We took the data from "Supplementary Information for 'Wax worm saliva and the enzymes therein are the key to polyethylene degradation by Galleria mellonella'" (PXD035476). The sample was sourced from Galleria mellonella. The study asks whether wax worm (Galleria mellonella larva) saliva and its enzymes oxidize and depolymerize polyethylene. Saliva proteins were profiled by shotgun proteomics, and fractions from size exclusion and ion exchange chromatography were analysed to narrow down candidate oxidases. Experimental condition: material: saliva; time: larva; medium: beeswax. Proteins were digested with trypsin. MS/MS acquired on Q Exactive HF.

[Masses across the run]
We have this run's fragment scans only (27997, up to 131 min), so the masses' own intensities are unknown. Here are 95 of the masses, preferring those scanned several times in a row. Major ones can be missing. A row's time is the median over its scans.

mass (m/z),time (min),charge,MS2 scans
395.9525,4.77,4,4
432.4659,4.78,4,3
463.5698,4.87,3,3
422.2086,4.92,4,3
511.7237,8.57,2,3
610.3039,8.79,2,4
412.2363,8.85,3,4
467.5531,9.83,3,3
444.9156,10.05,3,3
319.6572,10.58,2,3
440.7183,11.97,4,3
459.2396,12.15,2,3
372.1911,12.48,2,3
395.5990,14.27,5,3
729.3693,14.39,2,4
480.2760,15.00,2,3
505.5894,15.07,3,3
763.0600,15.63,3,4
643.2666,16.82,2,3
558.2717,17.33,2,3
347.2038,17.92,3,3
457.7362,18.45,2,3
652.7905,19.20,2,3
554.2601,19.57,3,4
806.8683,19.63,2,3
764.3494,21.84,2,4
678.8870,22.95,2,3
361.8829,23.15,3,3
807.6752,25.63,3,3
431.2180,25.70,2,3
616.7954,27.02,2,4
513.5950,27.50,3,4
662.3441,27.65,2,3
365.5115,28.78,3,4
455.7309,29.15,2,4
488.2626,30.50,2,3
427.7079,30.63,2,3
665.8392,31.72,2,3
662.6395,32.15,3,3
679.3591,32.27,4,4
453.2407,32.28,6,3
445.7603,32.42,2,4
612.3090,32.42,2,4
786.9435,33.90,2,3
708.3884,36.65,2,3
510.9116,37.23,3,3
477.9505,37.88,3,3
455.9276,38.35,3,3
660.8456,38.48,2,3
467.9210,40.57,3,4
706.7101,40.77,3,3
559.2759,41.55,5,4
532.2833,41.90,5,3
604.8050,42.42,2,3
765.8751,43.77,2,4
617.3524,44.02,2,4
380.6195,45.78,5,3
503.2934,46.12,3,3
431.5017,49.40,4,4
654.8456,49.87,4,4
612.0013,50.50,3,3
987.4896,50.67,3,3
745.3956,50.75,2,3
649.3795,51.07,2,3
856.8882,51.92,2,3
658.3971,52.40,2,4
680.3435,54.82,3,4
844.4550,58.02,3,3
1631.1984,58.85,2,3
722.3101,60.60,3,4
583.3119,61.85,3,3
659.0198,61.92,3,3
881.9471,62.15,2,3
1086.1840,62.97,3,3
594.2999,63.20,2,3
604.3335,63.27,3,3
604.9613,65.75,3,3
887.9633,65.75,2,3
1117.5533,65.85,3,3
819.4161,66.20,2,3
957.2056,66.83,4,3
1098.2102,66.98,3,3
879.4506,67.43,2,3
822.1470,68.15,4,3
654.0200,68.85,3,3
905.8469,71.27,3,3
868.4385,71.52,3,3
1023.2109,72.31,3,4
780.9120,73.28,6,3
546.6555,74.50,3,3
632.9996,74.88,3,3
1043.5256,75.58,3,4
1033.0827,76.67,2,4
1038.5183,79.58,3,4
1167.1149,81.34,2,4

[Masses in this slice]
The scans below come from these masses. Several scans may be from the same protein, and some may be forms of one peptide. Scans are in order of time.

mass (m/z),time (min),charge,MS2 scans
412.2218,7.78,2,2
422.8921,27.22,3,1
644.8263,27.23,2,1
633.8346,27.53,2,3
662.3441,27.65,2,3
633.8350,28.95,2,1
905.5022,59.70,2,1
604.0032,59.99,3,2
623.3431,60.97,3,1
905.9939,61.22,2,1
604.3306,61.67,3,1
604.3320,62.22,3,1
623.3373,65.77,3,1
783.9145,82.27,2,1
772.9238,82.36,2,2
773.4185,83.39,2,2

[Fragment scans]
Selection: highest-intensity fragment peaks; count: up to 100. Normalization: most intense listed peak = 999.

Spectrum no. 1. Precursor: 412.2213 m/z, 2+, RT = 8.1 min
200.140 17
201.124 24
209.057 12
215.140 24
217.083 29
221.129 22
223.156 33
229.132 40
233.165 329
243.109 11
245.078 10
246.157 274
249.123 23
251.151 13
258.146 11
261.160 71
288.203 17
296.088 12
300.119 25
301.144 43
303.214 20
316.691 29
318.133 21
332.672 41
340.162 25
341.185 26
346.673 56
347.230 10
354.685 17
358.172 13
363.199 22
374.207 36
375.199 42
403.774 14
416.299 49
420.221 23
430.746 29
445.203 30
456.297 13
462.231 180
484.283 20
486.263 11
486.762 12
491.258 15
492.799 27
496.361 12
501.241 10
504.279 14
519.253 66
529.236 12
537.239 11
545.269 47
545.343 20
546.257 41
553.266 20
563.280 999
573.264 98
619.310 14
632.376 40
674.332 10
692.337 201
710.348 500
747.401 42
Proposed peptide: IFTSEAR (fairly confident)
From: Alaserpin isoform X7 (LOC113511617, A0A6J1WD23)
Marked peaks: {"563.28": "y5", "710.35": "y6", "233.17": "a2", "246.16": "y2", "692.34": "y6-H2O", "462.23": "y4", "261.16": "b2", "346.67": "y6-H2O++", "545.27": "y5-H2O", "375.20": "y3", "546.26": "y5-NH3", "229.13": "y2-NH3", "445.20": "y4-NH3", "217.08": "internal SE", "300.12": "internal TSE-H2O", "249.12": "internal FT", "221.13": "internal FT-CO", "318.13": "internal TSE", "358.17": "y3-NH3"}

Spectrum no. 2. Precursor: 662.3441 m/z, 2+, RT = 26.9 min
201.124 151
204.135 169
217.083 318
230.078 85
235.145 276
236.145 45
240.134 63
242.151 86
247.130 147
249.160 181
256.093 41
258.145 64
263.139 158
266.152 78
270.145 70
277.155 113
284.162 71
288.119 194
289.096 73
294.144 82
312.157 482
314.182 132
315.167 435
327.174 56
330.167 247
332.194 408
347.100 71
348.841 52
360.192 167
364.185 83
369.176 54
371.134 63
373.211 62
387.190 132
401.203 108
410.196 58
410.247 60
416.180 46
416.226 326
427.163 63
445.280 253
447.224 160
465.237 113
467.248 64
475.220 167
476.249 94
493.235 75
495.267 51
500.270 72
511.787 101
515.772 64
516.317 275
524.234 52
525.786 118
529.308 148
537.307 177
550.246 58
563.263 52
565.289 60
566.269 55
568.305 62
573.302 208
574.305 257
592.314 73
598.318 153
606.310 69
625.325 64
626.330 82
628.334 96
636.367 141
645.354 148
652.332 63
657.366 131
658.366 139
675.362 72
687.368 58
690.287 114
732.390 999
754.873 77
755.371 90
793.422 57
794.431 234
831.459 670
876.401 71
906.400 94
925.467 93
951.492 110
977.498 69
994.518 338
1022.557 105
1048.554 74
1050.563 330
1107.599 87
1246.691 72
Proposed peptide: unassigned

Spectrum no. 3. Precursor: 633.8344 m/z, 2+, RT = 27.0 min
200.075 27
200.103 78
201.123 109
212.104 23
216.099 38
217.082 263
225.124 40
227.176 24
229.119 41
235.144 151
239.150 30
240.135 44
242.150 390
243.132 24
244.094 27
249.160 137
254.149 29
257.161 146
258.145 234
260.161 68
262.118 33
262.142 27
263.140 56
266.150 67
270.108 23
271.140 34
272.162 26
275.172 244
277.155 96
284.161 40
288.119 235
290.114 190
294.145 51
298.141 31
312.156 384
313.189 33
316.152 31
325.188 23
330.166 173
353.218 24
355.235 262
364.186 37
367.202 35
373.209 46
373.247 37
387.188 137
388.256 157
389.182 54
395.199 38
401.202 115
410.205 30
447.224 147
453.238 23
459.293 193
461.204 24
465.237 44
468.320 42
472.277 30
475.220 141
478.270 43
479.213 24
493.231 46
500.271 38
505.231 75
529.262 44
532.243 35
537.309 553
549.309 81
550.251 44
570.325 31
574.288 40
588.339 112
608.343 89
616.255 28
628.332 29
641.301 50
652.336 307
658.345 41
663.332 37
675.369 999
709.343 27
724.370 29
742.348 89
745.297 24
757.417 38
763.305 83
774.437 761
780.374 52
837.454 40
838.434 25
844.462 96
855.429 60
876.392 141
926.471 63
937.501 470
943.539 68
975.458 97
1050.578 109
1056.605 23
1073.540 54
Proposed peptide: ESLYVSEAIQK (confident)
From: Alaserpin isoform X7 (LOC113511617, A0A6J1WD23)
Marked peaks: {"675.37": "y6", "774.44": "y7", "937.50": "y8", "242.15": "internal IQ", "312.16": "b3-H2O", "217.08": "b2", "275.17": "y2", "288.12": "internal SEA", "258.15": "y2-NH3", "459.29": "y4", "330.17": "b3", "388.26": "y3", "235.14": "internal YV-CO", "257.16": "y2-H2O", "475.22": "b4-H2O", "387.19": "internal VSEA", "249.16": "internal LY-CO", "401.20": "internal SEAI", "588.34": "y5", "201.12": "internal SL", "1050.58": "y9", "277.16": "internal LY", "263.14": "internal YV", "493.23": "b4", "465.24": "a4", "658.35": "y6-NH3", "574.29": "b5-H2O", "757.42": "y7-NH3", "364.19": "internal SLY", "313.19": "internal AIQ", "316.15": "internal VSE", "570.33": "y5-H2O", "298.14": "internal VSE-H2O", "479.21": "internal YVSE", "270.11": "internal SEA-H2O"}

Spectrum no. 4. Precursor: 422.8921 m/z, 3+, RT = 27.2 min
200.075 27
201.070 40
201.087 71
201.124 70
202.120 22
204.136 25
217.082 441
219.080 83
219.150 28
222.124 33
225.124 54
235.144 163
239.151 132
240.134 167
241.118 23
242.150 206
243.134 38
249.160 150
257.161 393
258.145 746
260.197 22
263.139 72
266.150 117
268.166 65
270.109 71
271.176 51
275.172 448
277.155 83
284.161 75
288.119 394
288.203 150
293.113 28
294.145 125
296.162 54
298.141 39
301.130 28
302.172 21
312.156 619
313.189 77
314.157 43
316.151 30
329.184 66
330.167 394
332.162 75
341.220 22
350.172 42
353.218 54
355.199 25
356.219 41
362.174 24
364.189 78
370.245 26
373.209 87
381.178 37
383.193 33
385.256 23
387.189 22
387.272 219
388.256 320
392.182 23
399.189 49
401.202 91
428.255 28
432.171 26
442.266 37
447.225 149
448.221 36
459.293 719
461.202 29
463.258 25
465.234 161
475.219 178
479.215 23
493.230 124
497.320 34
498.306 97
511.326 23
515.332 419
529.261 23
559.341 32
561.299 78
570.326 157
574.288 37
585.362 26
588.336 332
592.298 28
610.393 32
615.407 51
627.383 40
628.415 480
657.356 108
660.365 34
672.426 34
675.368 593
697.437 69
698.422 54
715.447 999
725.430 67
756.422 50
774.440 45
Same neutral mass as scan 3, in a different charge state and at about the same time. Shared peaks include scan 3's b3, b4, y2, y3, y4, y5, y6 and y7.
Proposed peptide: ESLYVSEAIQK (confident)
From: Alaserpin isoform X7 (LOC113511617, A0A6J1WD23)
Marked peaks: {"258.15": "y2-NH3", "459.29": "y4", "312.16": "b3-H2O", "675.37": "y6", "275.17": "y2", "217.08": "b2", "330.17": "b3", "288.12": "internal SEA", "257.16": "y2-H2O", "588.34": "y5", "388.26": "y3", "242.15": "internal IQ", "475.22": "b4-H2O", "235.14": "internal YV-CO", "465.23": "a4", "570.33": "y5-H2O", "249.16": "internal LY-CO", "493.23": "b4", "657.36": "y6-H2O", "401.20": "internal SEAI", "277.16": "internal LY", "364.19": "internal SLY", "313.19": "internal AIQ", "332.16": "internal YVS-H2O", "263.14": "internal YV", "270.11": "internal SEA-H2O", "201.09": "internal EA", "201.12": "internal SL", "329.18": "y6-H2O++", "756.42": "y7-H2O", "774.44": "y7", "350.17": "internal YVS", "298.14": "internal VSE-H2O", "574.29": "b5-H2O", "442.27": "y4-NH3", "316.15": "internal VSE", "592.30": "b5", "370.25": "y3-H2O", "463.26": "internal SLYV", "479.22": "internal YVSE", "387.19": "internal VSEA", "302.17": "a3"}

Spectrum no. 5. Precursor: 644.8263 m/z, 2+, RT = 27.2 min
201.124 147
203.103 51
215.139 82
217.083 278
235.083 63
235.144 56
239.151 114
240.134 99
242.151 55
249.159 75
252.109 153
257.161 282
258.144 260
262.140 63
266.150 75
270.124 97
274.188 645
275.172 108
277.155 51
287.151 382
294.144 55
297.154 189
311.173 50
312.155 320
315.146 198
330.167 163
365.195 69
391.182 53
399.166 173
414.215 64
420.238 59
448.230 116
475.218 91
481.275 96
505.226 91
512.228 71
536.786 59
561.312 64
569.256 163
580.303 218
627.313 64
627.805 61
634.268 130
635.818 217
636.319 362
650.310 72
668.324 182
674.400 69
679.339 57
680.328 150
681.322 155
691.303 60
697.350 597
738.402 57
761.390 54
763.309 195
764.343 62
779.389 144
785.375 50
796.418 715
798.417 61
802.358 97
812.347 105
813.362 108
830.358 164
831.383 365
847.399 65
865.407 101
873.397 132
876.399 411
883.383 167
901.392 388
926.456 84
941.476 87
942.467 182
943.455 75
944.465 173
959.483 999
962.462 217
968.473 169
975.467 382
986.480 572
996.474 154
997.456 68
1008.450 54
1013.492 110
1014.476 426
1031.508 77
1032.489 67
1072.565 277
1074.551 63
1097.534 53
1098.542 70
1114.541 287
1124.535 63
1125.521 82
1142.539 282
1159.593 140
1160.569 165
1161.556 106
Against scan 4, this peptide measures about 21.98 Da heavier. The peaks in common include that scan's b2, b3 and y2. Shifted by that mass: that scan's y6 to 697.35, y7 to 796.42.
Proposed peptide: ESLYVSEAIQK plus a sodium ion in place of a proton (+21.982 Da), site not determined (fairly confident)
From: Alaserpin isoform X7 (LOC113511617, A0A6J1WD23)
Marked peaks: {"959.48": "y8", "796.42": "y7", "697.35": "y6", "986.48": "a9", "1014.48": "b9", "901.39": "b8", "312.16": "b3-H2O", "1114.54": "a10", "257.16": "y2-H2O", "1142.54": "b10", "217.08": "b2", "1072.57": "y9", "258.14": "y2-NH3", "580.30": "y10++", "635.82": "p-H2O++", "883.38": "b8-H2O", "830.36": "b7", "330.17": "b3", "996.47": "b9-H2O", "680.33": "y6-NH3", "201.12": "internal SL", "779.39": "y7-NH3", "1159.59": "y10", "873.40": "a8", "275.17": "y2", "812.35": "b7-H2O", "802.36": "a7", "475.22": "b4-H2O", "941.48": "y8-H2O", "249.16": "internal LY-CO", "1124.54": "b10-H2O", "536.79": "y9++", "242.15": "internal IQ", "277.16": "internal LY"}

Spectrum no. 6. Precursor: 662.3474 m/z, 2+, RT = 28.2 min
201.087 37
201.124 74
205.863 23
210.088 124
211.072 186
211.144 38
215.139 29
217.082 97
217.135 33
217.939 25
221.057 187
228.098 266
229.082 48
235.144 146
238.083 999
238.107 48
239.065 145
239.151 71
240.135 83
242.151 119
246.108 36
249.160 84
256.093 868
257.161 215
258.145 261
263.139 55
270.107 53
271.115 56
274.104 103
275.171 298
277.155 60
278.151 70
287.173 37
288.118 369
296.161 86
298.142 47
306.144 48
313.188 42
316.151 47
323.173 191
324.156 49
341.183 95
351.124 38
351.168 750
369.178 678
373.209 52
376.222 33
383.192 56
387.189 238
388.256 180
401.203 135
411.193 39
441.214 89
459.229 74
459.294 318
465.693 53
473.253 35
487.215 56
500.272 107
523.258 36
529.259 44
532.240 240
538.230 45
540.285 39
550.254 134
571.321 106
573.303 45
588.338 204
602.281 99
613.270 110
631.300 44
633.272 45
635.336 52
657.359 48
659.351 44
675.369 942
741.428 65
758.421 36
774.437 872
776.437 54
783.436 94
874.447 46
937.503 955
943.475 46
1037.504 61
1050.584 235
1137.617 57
Relative to scan 4, the neutral mass is about 57.03 Da heavier. Shared peaks include scan 4's y2, y3, y4, y5, y6 and y7. Shifted by that mass: that scan's b2 to 274.10, b3 to 387.19, b4 to 550.25.
Proposed peptide: (cam)-ESLYVSEAIQK (tentative); else E(cam)SLYVSEAIQK (doubtful)
Localization is not certain.
From: Alaserpin isoform X7 (LOC113511617, A0A6J1WD23)
Marked peaks for the leading candidate: {"937.50": "y8", "675.37": "y6", "774.44": "y7", "256.09": "b2-H2O", "369.18": "b3-H2O", "288.12": "internal SEA", "459.29": "y4", "275.17": "y2", "258.15": "y2-NH3", "532.24": "b4-H2O", "387.19": "b3", "1050.58": "y9", "257.16": "y2-H2O", "588.34": "y5", "388.26": "y3", "235.14": "internal YV-CO", "401.20": "internal SEAI", "550.25": "b4", "242.15": "internal IQ", "274.10": "b2", "217.08": "internal SE", "249.16": "internal LY-CO", "201.12": "internal SL", "277.16": "internal LY", "1137.62": "y10", "263.14": "internal YV", "270.11": "internal SEA-H2O", "657.36": "y6-H2O", "316.15": "internal VSE", "298.14": "internal VSE-H2O", "313.19": "internal AIQ", "201.09": "internal EA", "246.11": "a2", "376.22": "internal LYV"}

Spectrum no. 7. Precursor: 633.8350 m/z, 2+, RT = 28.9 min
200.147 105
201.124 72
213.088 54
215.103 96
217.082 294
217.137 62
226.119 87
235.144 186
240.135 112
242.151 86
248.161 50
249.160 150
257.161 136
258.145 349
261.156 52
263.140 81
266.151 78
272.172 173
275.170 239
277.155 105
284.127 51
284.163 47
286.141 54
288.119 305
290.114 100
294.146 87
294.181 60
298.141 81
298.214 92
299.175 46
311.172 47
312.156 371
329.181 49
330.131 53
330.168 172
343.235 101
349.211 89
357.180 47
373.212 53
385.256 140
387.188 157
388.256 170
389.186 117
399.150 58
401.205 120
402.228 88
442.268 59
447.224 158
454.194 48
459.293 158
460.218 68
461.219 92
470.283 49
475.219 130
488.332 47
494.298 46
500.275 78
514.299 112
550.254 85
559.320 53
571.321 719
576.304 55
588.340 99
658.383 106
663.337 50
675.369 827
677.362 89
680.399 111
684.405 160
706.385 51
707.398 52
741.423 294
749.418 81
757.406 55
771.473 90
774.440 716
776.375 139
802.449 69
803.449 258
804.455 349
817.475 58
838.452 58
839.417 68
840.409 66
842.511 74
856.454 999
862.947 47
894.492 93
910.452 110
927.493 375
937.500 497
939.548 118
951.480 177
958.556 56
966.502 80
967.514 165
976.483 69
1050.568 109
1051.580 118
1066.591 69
Same neutral mass as scan 4, at another charge, but 2 min later. Recurring here: that scan's b2, b3, y2, y3, y4, y5, y6 and y7.
Proposed peptide: ESLYVSEAIQK (confident)
From: Alaserpin isoform X7 (LOC113511617, A0A6J1WD23)
Marked peaks: {"675.37": "y6", "774.44": "y7", "937.50": "y8", "312.16": "b3-H2O", "258.15": "y2-NH3", "288.12": "internal SEA", "217.08": "b2", "275.17": "y2", "330.17": "b3", "388.26": "y3", "459.29": "y4", "387.19": "internal VSEA", "257.16": "y2-H2O", "475.22": "b4-H2O", "401.21": "internal SEAI", "1051.58": "y9 13C", "1050.57": "y9", "588.34": "y5", "442.27": "y4-NH3", "757.41": "y7-NH3", "329.18": "y6-H2O++"}

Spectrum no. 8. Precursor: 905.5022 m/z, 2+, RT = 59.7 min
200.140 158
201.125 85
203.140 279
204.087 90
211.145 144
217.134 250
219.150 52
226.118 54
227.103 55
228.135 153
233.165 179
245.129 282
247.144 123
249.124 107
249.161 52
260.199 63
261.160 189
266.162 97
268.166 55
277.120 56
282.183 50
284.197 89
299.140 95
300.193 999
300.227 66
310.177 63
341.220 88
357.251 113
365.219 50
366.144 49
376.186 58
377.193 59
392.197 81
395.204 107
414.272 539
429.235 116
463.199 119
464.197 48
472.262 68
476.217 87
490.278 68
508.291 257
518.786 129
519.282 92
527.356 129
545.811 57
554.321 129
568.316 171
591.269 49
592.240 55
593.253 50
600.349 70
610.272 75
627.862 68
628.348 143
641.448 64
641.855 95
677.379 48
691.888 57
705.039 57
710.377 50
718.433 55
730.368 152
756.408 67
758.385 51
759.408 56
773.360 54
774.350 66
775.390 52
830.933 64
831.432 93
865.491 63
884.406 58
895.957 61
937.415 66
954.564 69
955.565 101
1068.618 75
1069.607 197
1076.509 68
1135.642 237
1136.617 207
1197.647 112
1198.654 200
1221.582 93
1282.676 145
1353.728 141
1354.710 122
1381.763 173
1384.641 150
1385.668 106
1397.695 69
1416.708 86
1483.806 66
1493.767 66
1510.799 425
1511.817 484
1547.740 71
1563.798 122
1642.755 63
Proposed peptide: HKEIPLFNGVFVEPAL (confident)
From: Alaserpin isoform X7 (LOC113511617, A0A6J1WD23)
Marked peaks: {"300.19": "y3", "1510.80": "b13", "203.14": "y2", "508.29": "b4", "1135.64": "b10", "1381.76": "b12", "568.32": "b10++", "1282.68": "b11", "628.35": "internal PLFNGV", "518.79": "b9++", "429.24": "y4", "395.20": "b3", "266.16": "b2", "641.86": "b11++", "831.43": "b15-NH3++", "490.28": "b8++", "1493.77": "b13-NH3", "830.93": "b15-H2O++", "865.49": "b7", "377.19": "b3-H2O", "376.19": "internal FVE", "718.43": "b6", "282.18": "y3-H2O"}

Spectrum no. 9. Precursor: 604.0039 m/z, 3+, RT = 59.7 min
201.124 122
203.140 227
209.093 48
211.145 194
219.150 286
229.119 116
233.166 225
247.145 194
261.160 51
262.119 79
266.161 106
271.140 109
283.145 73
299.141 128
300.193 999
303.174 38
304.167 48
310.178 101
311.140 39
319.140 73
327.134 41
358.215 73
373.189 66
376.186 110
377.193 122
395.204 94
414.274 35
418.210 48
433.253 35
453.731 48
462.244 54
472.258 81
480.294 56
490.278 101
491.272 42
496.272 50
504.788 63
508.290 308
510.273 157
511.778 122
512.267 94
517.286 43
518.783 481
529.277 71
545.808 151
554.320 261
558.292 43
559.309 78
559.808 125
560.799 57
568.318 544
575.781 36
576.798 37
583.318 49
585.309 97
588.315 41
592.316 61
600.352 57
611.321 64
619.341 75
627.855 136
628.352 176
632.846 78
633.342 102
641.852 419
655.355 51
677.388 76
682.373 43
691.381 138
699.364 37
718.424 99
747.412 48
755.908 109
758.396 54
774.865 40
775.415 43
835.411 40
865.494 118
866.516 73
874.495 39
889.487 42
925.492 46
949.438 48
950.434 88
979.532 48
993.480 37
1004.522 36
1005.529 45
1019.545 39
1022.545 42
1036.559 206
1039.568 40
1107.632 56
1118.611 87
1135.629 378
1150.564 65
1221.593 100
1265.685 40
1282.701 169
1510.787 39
Same neutral mass as scan 8, at another charge and at about the same time. Recurring here: scan 8's b8++, b9++, b10, b10++, b11, b11++, y2 and y3.
Proposed peptide: HKEIPLFNGVFVEPAL (confident)
From: Alaserpin isoform X7 (LOC113511617, A0A6J1WD23)
Marked peaks: {"300.19": "y3", "568.32": "b10++", "518.78": "b9++", "641.85": "b11++", "1135.63": "b10", "508.29": "b4", "219.15": "internal VF-CO", "203.14": "y2", "233.17": "internal LF-CO", "1036.56": "b9", "211.15": "internal IP", "247.15": "internal VF", "1282.70": "b11", "510.27": "b9-NH3++", "691.38": "b12++", "559.81": "b10-NH3++", "377.19": "b3-H2O", "201.12": "internal VE-CO", "865.49": "b7", "229.12": "internal VE", "376.19": "internal FVE", "271.14": "internal NGV", "755.91": "b13++", "266.16": "b2", "633.34": "b11-NH3++", "490.28": "b8++", "718.42": "b6", "395.20": "b3", "1118.61": "b10-NH3", "472.26": "internal PLFN", "262.12": "internal FN", "632.85": "b11-H2O++", "559.31": "b10-H2O++", "358.22": "internal PLF", "319.14": "internal FNG", "529.28": "internal PLFNG", "480.29": "a4", "1107.63": "a10", "261.16": "internal LF", "418.21": "internal FNGV", "979.53": "b8", "304.17": "internal GVF", "588.32": "b5-NH3", "303.17": "b5++", "433.25": "b7++"}

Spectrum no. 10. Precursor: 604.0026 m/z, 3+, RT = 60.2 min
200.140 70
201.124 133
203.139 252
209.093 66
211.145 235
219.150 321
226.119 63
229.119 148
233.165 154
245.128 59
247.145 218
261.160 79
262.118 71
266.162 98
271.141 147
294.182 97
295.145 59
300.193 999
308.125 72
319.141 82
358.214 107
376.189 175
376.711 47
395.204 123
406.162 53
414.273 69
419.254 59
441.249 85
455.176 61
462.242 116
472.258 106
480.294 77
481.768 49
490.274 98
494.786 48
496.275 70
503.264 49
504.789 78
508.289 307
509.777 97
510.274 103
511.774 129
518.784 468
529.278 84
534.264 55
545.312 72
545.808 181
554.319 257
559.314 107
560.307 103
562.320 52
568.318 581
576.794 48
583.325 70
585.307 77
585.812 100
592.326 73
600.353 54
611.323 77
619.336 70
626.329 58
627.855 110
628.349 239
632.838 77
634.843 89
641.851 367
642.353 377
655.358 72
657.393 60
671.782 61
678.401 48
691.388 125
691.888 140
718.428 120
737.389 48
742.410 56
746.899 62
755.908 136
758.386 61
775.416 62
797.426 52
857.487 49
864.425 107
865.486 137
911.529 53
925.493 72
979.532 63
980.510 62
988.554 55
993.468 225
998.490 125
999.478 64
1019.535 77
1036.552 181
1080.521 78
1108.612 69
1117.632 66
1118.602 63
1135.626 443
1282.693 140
Same neutral mass as scan 8, at another charge. Shared peaks include scan 8's b8++, b9++, b10, b10++, b11, b11++, y2 and y3.
Proposed peptide: HKEIPLFNGVFVEPAL (confident)
From: Alaserpin isoform X7 (LOC113511617, A0A6J1WD23)
Marked peaks: {"300.19": "y3", "568.32": "b10++", "518.78": "b9++", "1135.63": "b10", "642.35": "b11++ 13C", "641.85": "b11++", "219.15": "internal VF-CO", "508.29": "b4", "203.14": "y2", "628.35": "internal PLFNGV", "211.15": "internal IP", "247.15": "internal VF", "1036.55": "b9", "376.19": "internal FVE", "233.17": "internal LF-CO", "229.12": "internal VE", "271.14": "internal NGV", "691.89": "b12++ 13C", "1282.69": "b11", "865.49": "b7", "755.91": "b13++", "201.12": "internal VE-CO", "691.39": "b12++", "395.20": "b3", "718.43": "b6", "559.31": "b10-H2O++", "358.21": "internal PLF", "472.26": "internal PLFN", "510.27": "b9-NH3++", "266.16": "b2", "490.27": "b8++", "509.78": "b9-H2O++", "529.28": "internal PLFNG", "319.14": "internal FNG", "261.16": "internal LF", "480.29": "a4", "1019.54": "b9-NH3", "262.12": "internal FN", "979.53": "b8", "1118.60": "b10-NH3", "746.90": "b13-H2O++"}

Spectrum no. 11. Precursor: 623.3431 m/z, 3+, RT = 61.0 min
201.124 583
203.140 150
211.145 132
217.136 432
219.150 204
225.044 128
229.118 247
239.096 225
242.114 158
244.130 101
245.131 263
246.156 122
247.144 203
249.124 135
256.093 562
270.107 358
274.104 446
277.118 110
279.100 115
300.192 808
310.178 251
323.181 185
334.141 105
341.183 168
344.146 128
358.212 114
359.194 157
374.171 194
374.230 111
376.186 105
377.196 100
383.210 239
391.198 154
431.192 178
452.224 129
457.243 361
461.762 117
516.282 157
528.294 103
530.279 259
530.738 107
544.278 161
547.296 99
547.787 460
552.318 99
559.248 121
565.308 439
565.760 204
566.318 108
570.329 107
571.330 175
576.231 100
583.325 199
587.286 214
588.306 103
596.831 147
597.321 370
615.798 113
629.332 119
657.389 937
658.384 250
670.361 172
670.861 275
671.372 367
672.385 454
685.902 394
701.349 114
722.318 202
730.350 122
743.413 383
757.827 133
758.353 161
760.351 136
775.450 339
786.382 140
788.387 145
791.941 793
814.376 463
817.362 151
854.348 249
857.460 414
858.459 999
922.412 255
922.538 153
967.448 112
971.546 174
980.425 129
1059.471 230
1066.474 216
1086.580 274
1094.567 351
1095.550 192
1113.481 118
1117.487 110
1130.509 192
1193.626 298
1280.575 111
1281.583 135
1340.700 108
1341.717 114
Proposed peptide: no peptide assigned

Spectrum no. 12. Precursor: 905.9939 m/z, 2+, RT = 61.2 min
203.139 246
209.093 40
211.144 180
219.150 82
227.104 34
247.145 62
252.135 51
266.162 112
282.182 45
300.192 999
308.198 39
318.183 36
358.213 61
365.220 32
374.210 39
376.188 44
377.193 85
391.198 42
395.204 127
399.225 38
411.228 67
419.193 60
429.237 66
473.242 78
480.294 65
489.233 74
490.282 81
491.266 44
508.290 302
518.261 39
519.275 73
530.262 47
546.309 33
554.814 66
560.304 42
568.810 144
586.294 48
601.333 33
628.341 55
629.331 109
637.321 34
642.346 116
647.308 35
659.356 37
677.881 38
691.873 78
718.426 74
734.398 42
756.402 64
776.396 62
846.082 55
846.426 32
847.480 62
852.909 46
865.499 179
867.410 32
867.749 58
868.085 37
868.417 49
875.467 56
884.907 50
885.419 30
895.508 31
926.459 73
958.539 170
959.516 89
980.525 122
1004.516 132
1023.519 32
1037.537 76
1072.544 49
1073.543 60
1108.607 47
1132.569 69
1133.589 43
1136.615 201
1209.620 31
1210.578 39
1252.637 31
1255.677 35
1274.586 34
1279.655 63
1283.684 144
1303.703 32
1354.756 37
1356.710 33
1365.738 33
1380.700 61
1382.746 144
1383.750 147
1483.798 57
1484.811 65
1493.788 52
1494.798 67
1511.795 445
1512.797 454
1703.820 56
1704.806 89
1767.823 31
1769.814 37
Against scan 9, this peptide measures about 0.98 Da heavier. Recurring here: that scan's b2, b3, b4, b6, b7, y2 and y3. Moved by the same mass, divided by the ion's charge: scan 9's b8 to 980.53, b9 to 1037.54, b9++ to 519.28, b10 to 1136.62, b10++ to 568.81.
Proposed peptide: HKEIPLFN(deam)GVFVEPAL (confident)
From: Alaserpin isoform X7 (LOC113511617, A0A6J1WD23)
Marked peaks: {"300.19": "y3", "1512.80": "b13 13C", "1511.80": "b13", "508.29": "b4", "203.14": "y2", "1136.62": "b10", "211.14": "internal IP", "865.50": "b7", "1383.75": "b12 13C", "1382.75": "b12", "1283.68": "b11", "568.81": "b10++", "395.20": "b3", "980.53": "b8", "642.35": "b11++", "266.16": "b2", "629.33": "internal PLFN(deam)GV", "377.19": "b3-H2O", "219.15": "internal VF-CO", "490.28": "b4-H2O", "691.87": "b12++", "473.24": "internal PLFN(deam)", "1037.54": "b9", "718.43": "b6", "519.28": "b9++", "1494.80": "b13-H2O 13C", "411.23": "y4-H2O", "429.24": "y4", "480.29": "a4", "1484.81": "a13 13C", "756.40": "b13++", "247.15": "internal VF", "847.48": "b7-H2O", "358.21": "internal PLF", "419.19": "internal FN(deam)GV", "1483.80": "a13", "1493.79": "b13-H2O", "530.26": "internal PLFN(deam)G", "282.18": "y3-H2O", "376.19": "internal LFN(deam)", "491.27": "b4-NH3", "209.09": "internal EP-H2O", "1354.76": "a12", "227.10": "internal EP", "1365.74": "b12-NH3", "1303.70": "y12"}

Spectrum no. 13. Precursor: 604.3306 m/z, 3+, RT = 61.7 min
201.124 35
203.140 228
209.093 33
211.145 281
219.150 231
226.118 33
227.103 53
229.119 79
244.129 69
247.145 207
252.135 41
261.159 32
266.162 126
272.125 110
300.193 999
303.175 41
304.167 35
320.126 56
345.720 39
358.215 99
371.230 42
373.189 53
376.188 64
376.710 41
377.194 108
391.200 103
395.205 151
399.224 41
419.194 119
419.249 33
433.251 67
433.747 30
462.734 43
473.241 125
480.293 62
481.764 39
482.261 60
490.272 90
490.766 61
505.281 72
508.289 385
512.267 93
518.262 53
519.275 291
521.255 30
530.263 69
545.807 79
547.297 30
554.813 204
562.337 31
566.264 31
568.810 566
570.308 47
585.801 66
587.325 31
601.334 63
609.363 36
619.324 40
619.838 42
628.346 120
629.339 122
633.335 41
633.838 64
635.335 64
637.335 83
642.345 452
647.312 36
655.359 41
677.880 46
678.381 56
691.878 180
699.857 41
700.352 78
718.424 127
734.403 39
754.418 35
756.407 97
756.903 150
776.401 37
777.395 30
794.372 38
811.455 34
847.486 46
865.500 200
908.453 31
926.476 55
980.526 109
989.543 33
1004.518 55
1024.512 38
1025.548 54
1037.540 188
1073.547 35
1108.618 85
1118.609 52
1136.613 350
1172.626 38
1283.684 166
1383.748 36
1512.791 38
The same neutral mass as scan 12, at another charge and at about the same time. Shared peaks include that scan's b10, b10++, b11, b11++, b12++, b13++, y2 and y3.
Proposed peptide: HKEIPLFN(deam)GVFVEPAL (confident)
From: Alaserpin isoform X7 (LOC113511617, A0A6J1WD23)
Marked peaks: {"300.19": "y3", "568.81": "b10++", "642.35": "b11++", "508.29": "b4", "1136.61": "b10", "519.28": "b9++", "211.15": "internal IP", "219.15": "internal VF-CO", "203.14": "y2", "247.15": "internal VF", "865.50": "b7", "1037.54": "b9", "691.88": "b12++", "1283.68": "b11", "395.21": "b3", "756.90": "b13++ 13C", "718.42": "b6", "266.16": "b2", "473.24": "internal PLFN(deam)", "419.19": "internal FN(deam)GV", "272.13": "internal N(deam)GV", "980.53": "b8", "377.19": "b3-H2O", "358.22": "internal PLF", "756.41": "b13++", "1108.62": "a10", "229.12": "internal VE", "530.26": "internal PLFN(deam)G", "433.25": "b7++", "376.19": "internal LFN(deam)", "633.84": "b11-NH3++", "480.29": "a4", "490.77": "b8++", "320.13": "internal FN(deam)G", "227.10": "internal EP", "1118.61": "b10-H2O", "847.49": "b7-H2O", "371.23": "internal KEI", "303.18": "b5++", "633.34": "b11-H2O++", "481.76": "b8-H2O++", "201.12": "internal VE-CO", "304.17": "internal GVF", "209.09": "internal EP-H2O", "261.16": "internal LF"}

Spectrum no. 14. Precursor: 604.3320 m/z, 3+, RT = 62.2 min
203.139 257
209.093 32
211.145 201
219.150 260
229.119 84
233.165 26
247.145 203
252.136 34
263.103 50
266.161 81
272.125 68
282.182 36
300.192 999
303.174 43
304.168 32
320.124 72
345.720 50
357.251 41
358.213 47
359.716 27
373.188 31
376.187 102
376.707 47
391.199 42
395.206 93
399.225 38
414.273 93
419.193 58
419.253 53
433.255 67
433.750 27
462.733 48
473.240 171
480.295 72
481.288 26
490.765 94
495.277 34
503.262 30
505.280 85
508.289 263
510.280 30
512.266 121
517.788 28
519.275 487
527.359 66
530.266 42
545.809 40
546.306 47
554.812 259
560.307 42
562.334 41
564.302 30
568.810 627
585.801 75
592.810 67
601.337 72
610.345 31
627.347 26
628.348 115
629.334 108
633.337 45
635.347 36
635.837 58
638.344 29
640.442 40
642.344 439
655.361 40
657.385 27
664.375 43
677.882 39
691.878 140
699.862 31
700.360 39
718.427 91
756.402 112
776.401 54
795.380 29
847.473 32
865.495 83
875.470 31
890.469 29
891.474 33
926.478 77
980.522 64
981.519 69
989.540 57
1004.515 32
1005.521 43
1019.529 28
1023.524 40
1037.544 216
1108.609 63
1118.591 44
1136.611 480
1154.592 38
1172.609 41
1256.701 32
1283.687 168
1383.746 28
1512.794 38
The same neutral mass as scan 12, at another charge. Shared peaks include that scan's b10, b10++, b11, b11++, b12++, b13++, y2 and y3.
Proposed peptide: HKEIPLFN(deam)GVFVEPAL (confident)
From: Alaserpin isoform X7 (LOC113511617, A0A6J1WD23)
Marked peaks: {"300.19": "y3", "568.81": "b10++", "519.28": "b9++", "1136.61": "b10", "642.34": "b11++", "508.29": "b4", "219.15": "internal VF-CO", "203.14": "y2", "1037.54": "b9", "247.15": "internal VF", "211.15": "internal IP", "473.24": "internal PLFN(deam)", "1283.69": "b11", "691.88": "b12++", "756.40": "b13++", "629.33": "internal PLFN(deam)GV", "376.19": "internal LFN(deam)", "490.77": "b8++", "395.21": "b3", "718.43": "b6", "229.12": "internal VE", "865.50": "b7", "266.16": "b2", "320.12": "internal FN(deam)G", "480.30": "a4", "981.52": "b8 13C", "272.13": "internal N(deam)GV", "433.26": "b7++", "980.52": "b8", "419.19": "internal FN(deam)GV", "263.10": "internal FN(deam)", "358.21": "internal PLF", "633.34": "b11-H2O++", "1118.59": "b10-H2O", "303.17": "b5++", "530.27": "internal PLFN(deam)G", "282.18": "y3-H2O", "304.17": "internal GVF", "1019.53": "b9-H2O", "359.72": "b6++"}

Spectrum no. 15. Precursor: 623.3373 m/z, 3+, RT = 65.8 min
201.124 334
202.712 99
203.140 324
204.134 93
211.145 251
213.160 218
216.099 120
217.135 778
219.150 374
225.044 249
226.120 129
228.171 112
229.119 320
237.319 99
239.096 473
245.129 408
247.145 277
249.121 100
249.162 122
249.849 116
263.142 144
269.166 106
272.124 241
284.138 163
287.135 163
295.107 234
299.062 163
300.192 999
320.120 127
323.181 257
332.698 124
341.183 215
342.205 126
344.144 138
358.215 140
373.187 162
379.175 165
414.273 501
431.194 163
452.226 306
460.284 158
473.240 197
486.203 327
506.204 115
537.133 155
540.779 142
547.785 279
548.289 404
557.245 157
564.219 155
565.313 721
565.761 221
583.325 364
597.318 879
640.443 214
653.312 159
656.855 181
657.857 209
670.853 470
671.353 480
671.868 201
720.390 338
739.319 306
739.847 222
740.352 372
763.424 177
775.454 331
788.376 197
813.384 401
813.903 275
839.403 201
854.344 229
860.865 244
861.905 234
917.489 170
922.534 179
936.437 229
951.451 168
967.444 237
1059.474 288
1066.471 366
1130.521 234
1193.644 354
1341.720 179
Proposed peptide: HK(cm)EIPLFNGVFVEPAL (doubtful)
From: Alaserpin isoform X7 (LOC113511617, A0A6J1WD23), if the peptide is right
Marked peaks: {"300.19": "y3", "597.32": "b10++", "671.35": "b11++ 13C", "670.85": "b11++", "548.29": "b4-H2O", "1193.64": "b10", "720.39": "b12++", "203.14": "y2", "547.79": "b9++"}

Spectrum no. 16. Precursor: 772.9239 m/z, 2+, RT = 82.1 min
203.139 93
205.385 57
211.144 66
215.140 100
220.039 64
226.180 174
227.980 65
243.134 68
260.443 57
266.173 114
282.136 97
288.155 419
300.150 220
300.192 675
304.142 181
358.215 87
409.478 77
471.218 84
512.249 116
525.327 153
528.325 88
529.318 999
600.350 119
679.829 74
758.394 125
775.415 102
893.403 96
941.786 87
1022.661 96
Against scan 10, this peptide measures about 265.15 Da lighter. Shared peaks include that scan's y2 and y3. Shifted by that mass: that scan's b4 to 243.13 (b2 here).
Proposed peptide: EIPLFNGVFVEPAL (fairly confident)
From: Alaserpin isoform X7 (LOC113511617, A0A6J1WD23)
Marked peaks: {"300.19": "y3", "600.35": "b5", "215.14": "a2", "203.14": "y2", "358.22": "internal PLF", "243.13": "b2"}

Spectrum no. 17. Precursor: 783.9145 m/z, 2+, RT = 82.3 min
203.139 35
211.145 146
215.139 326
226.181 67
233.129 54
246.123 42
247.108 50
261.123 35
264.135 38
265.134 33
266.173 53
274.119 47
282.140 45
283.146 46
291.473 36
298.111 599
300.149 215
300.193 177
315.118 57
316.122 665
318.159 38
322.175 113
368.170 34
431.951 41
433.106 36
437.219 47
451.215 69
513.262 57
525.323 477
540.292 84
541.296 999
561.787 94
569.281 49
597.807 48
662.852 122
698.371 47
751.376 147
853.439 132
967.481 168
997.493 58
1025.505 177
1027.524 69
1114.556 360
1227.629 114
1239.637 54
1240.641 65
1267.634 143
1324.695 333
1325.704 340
Relative to scan 8, the neutral mass is about 243.18 Da lighter. Shared peaks include that scan's y2 and y3. Moved by the same mass: that scan's b13 to 1267.63 (b11 here).
Proposed peptide: EIPLFNGVFVEPAL and a sodium ion in place of a proton (+21.982 Da), position not fixed by the fragments (fairly confident)
From: Alaserpin isoform X7 (LOC113511617, A0A6J1WD23)
Marked peaks: {"1114.56": "y10", "1325.70": "y12 13C", "1324.70": "y12", "215.14": "a2", "300.19": "y3", "967.48": "y9", "1267.63": "b11", "853.44": "y8", "1227.63": "y11", "322.18": "b3-H2O", "451.22": "y4", "1240.64": "a11 13C", "1239.64": "a11", "203.14": "y2"}

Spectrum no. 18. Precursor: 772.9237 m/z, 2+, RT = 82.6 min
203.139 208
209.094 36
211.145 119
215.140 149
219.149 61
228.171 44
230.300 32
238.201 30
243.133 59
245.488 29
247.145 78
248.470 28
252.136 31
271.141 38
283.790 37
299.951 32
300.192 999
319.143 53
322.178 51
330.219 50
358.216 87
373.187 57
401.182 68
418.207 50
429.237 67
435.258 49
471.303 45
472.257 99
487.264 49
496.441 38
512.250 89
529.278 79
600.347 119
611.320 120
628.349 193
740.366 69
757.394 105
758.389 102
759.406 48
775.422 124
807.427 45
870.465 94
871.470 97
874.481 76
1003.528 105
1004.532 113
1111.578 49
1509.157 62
Same precursor as scan 16. The peaks in common include that scan's b2, b5, y2 and y3.
Proposed peptide: EIPLFNGVFVEPAL (fairly confident)
From: Alaserpin isoform X7 (LOC113511617, A0A6J1WD23)
Marked peaks: {"300.19": "y3", "203.14": "y2", "628.35": "internal PLFNGV", "215.14": "a2", "600.35": "b5", "211.15": "internal IP", "472.26": "internal PLFN", "871.47": "b8 13C", "870.47": "b8", "358.22": "internal PLF", "529.28": "internal PLFNG", "247.15": "internal VF", "429.24": "y4", "219.15": "internal VF-CO", "243.13": "b2", "319.14": "internal FNG", "322.18": "b3-H2O", "418.21": "internal FNGV", "435.26": "b4-H2O", "271.14": "internal NGV"}

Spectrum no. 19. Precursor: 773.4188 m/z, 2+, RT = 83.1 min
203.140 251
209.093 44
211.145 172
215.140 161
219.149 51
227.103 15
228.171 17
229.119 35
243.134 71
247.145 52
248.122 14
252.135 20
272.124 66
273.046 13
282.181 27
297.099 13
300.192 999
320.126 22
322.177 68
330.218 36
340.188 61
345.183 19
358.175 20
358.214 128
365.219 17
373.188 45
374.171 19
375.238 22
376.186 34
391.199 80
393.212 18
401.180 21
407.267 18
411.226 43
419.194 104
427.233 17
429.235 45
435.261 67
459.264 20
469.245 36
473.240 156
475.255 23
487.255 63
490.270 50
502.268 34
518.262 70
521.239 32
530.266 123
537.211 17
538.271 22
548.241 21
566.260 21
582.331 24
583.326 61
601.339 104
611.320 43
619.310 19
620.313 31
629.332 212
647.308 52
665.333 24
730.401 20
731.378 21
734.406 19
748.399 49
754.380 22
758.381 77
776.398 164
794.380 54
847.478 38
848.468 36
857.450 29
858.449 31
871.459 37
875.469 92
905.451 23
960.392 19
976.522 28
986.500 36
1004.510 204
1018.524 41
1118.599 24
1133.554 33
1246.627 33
Compared with scan 16, this peptide measures about 0.99 Da heavier. The peaks in common include that scan's b2, y2 and y3.
Proposed peptide: EIPLFN(deam)GVFVEPAL (fairly confident)
From: Alaserpin isoform X7 (LOC113511617, A0A6J1WD23)
Marked peaks: {"300.19": "y3", "203.14": "y2", "629.33": "internal PLFN(deam)GV", "215.14": "a2", "473.24": "internal PLFN(deam)", "358.21": "internal PLF", "530.27": "internal PLFN(deam)G", "419.19": "internal FN(deam)GV", "243.13": "b2", "322.18": "b3-H2O", "435.26": "b4-H2O", "272.12": "internal N(deam)GV", "340.19": "b3", "429.24": "y4", "411.23": "y4-H2O", "1018.52": "b9", "871.46": "b8", "376.19": "internal LFN(deam)", "1246.63": "b11", "282.18": "y3-H2O", "582.33": "b5-H2O", "475.26": "internal VFVE", "754.38": "b7-H2O", "320.13": "internal FN(deam)G"}

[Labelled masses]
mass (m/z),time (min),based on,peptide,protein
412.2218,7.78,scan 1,IFTSEAR,Alaserpin isoform X7 (A0A6J1WD23)
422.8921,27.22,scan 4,ESLYVSEAIQK,Alaserpin isoform X7 (A0A6J1WD23)
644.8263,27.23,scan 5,"ESLYVSEAIQK, carrying a sodium ion in place of a proton (+21.982 Da) at an undetermined site",Alaserpin isoform X7 (A0A6J1WD23)
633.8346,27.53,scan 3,ESLYVSEAIQK,Alaserpin isoform X7 (A0A6J1WD23)
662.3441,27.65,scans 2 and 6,(cam)-ESLYVSEAIQK (site uncertain),Alaserpin isoform X7 (A0A6J1WD23)
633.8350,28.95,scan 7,ESLYVSEAIQK,Alaserpin isoform X7 (A0A6J1WD23)
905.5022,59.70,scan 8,HKEIPLFNGVFVEPAL,Alaserpin isoform X7 (A0A6J1WD23)
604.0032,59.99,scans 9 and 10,HKEIPLFNGVFVEPAL,Alaserpin isoform X7 (A0A6J1WD23)
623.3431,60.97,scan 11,unlabelled,-
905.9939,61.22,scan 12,HKEIPLFN(deam)GVFVEPAL,Alaserpin isoform X7 (A0A6J1WD23)
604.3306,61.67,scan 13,HKEIPLFN(deam)GVFVEPAL,Alaserpin isoform X7 (A0A6J1WD23)
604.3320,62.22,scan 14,HKEIPLFN(deam)GVFVEPAL,Alaserpin isoform X7 (A0A6J1WD23)
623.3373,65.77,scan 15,HK(cm)EIPLFNGVFVEPAL (only a guess),"Alaserpin isoform X7 (A0A6J1WD23), if the peptide is right"
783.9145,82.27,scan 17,EIPLFNGVFVEPAL with a sodium ion in place of a proton (+21.982 Da) (unlocalised),Alaserpin isoform X7 (A0A6J1WD23)
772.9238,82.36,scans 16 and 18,EIPLFNGVFVEPAL,Alaserpin isoform X7 (A0A6J1WD23)
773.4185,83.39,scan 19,EIPLFN(deam)GVFVEPAL,Alaserpin isoform X7 (A0A6J1WD23)

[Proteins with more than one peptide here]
- Scans 1, 3, 4, 5, 6, 7, 8, 9, 10, 12, 13, 14, 16, 17, 18 and 19: 4 peptides of Alaserpin isoform X7 (LOC113511617, A0A6J1WD23). These scans cover residues 312-318, 328-338 and 381-396 of its 396 residues. Scan 15 may belong here too.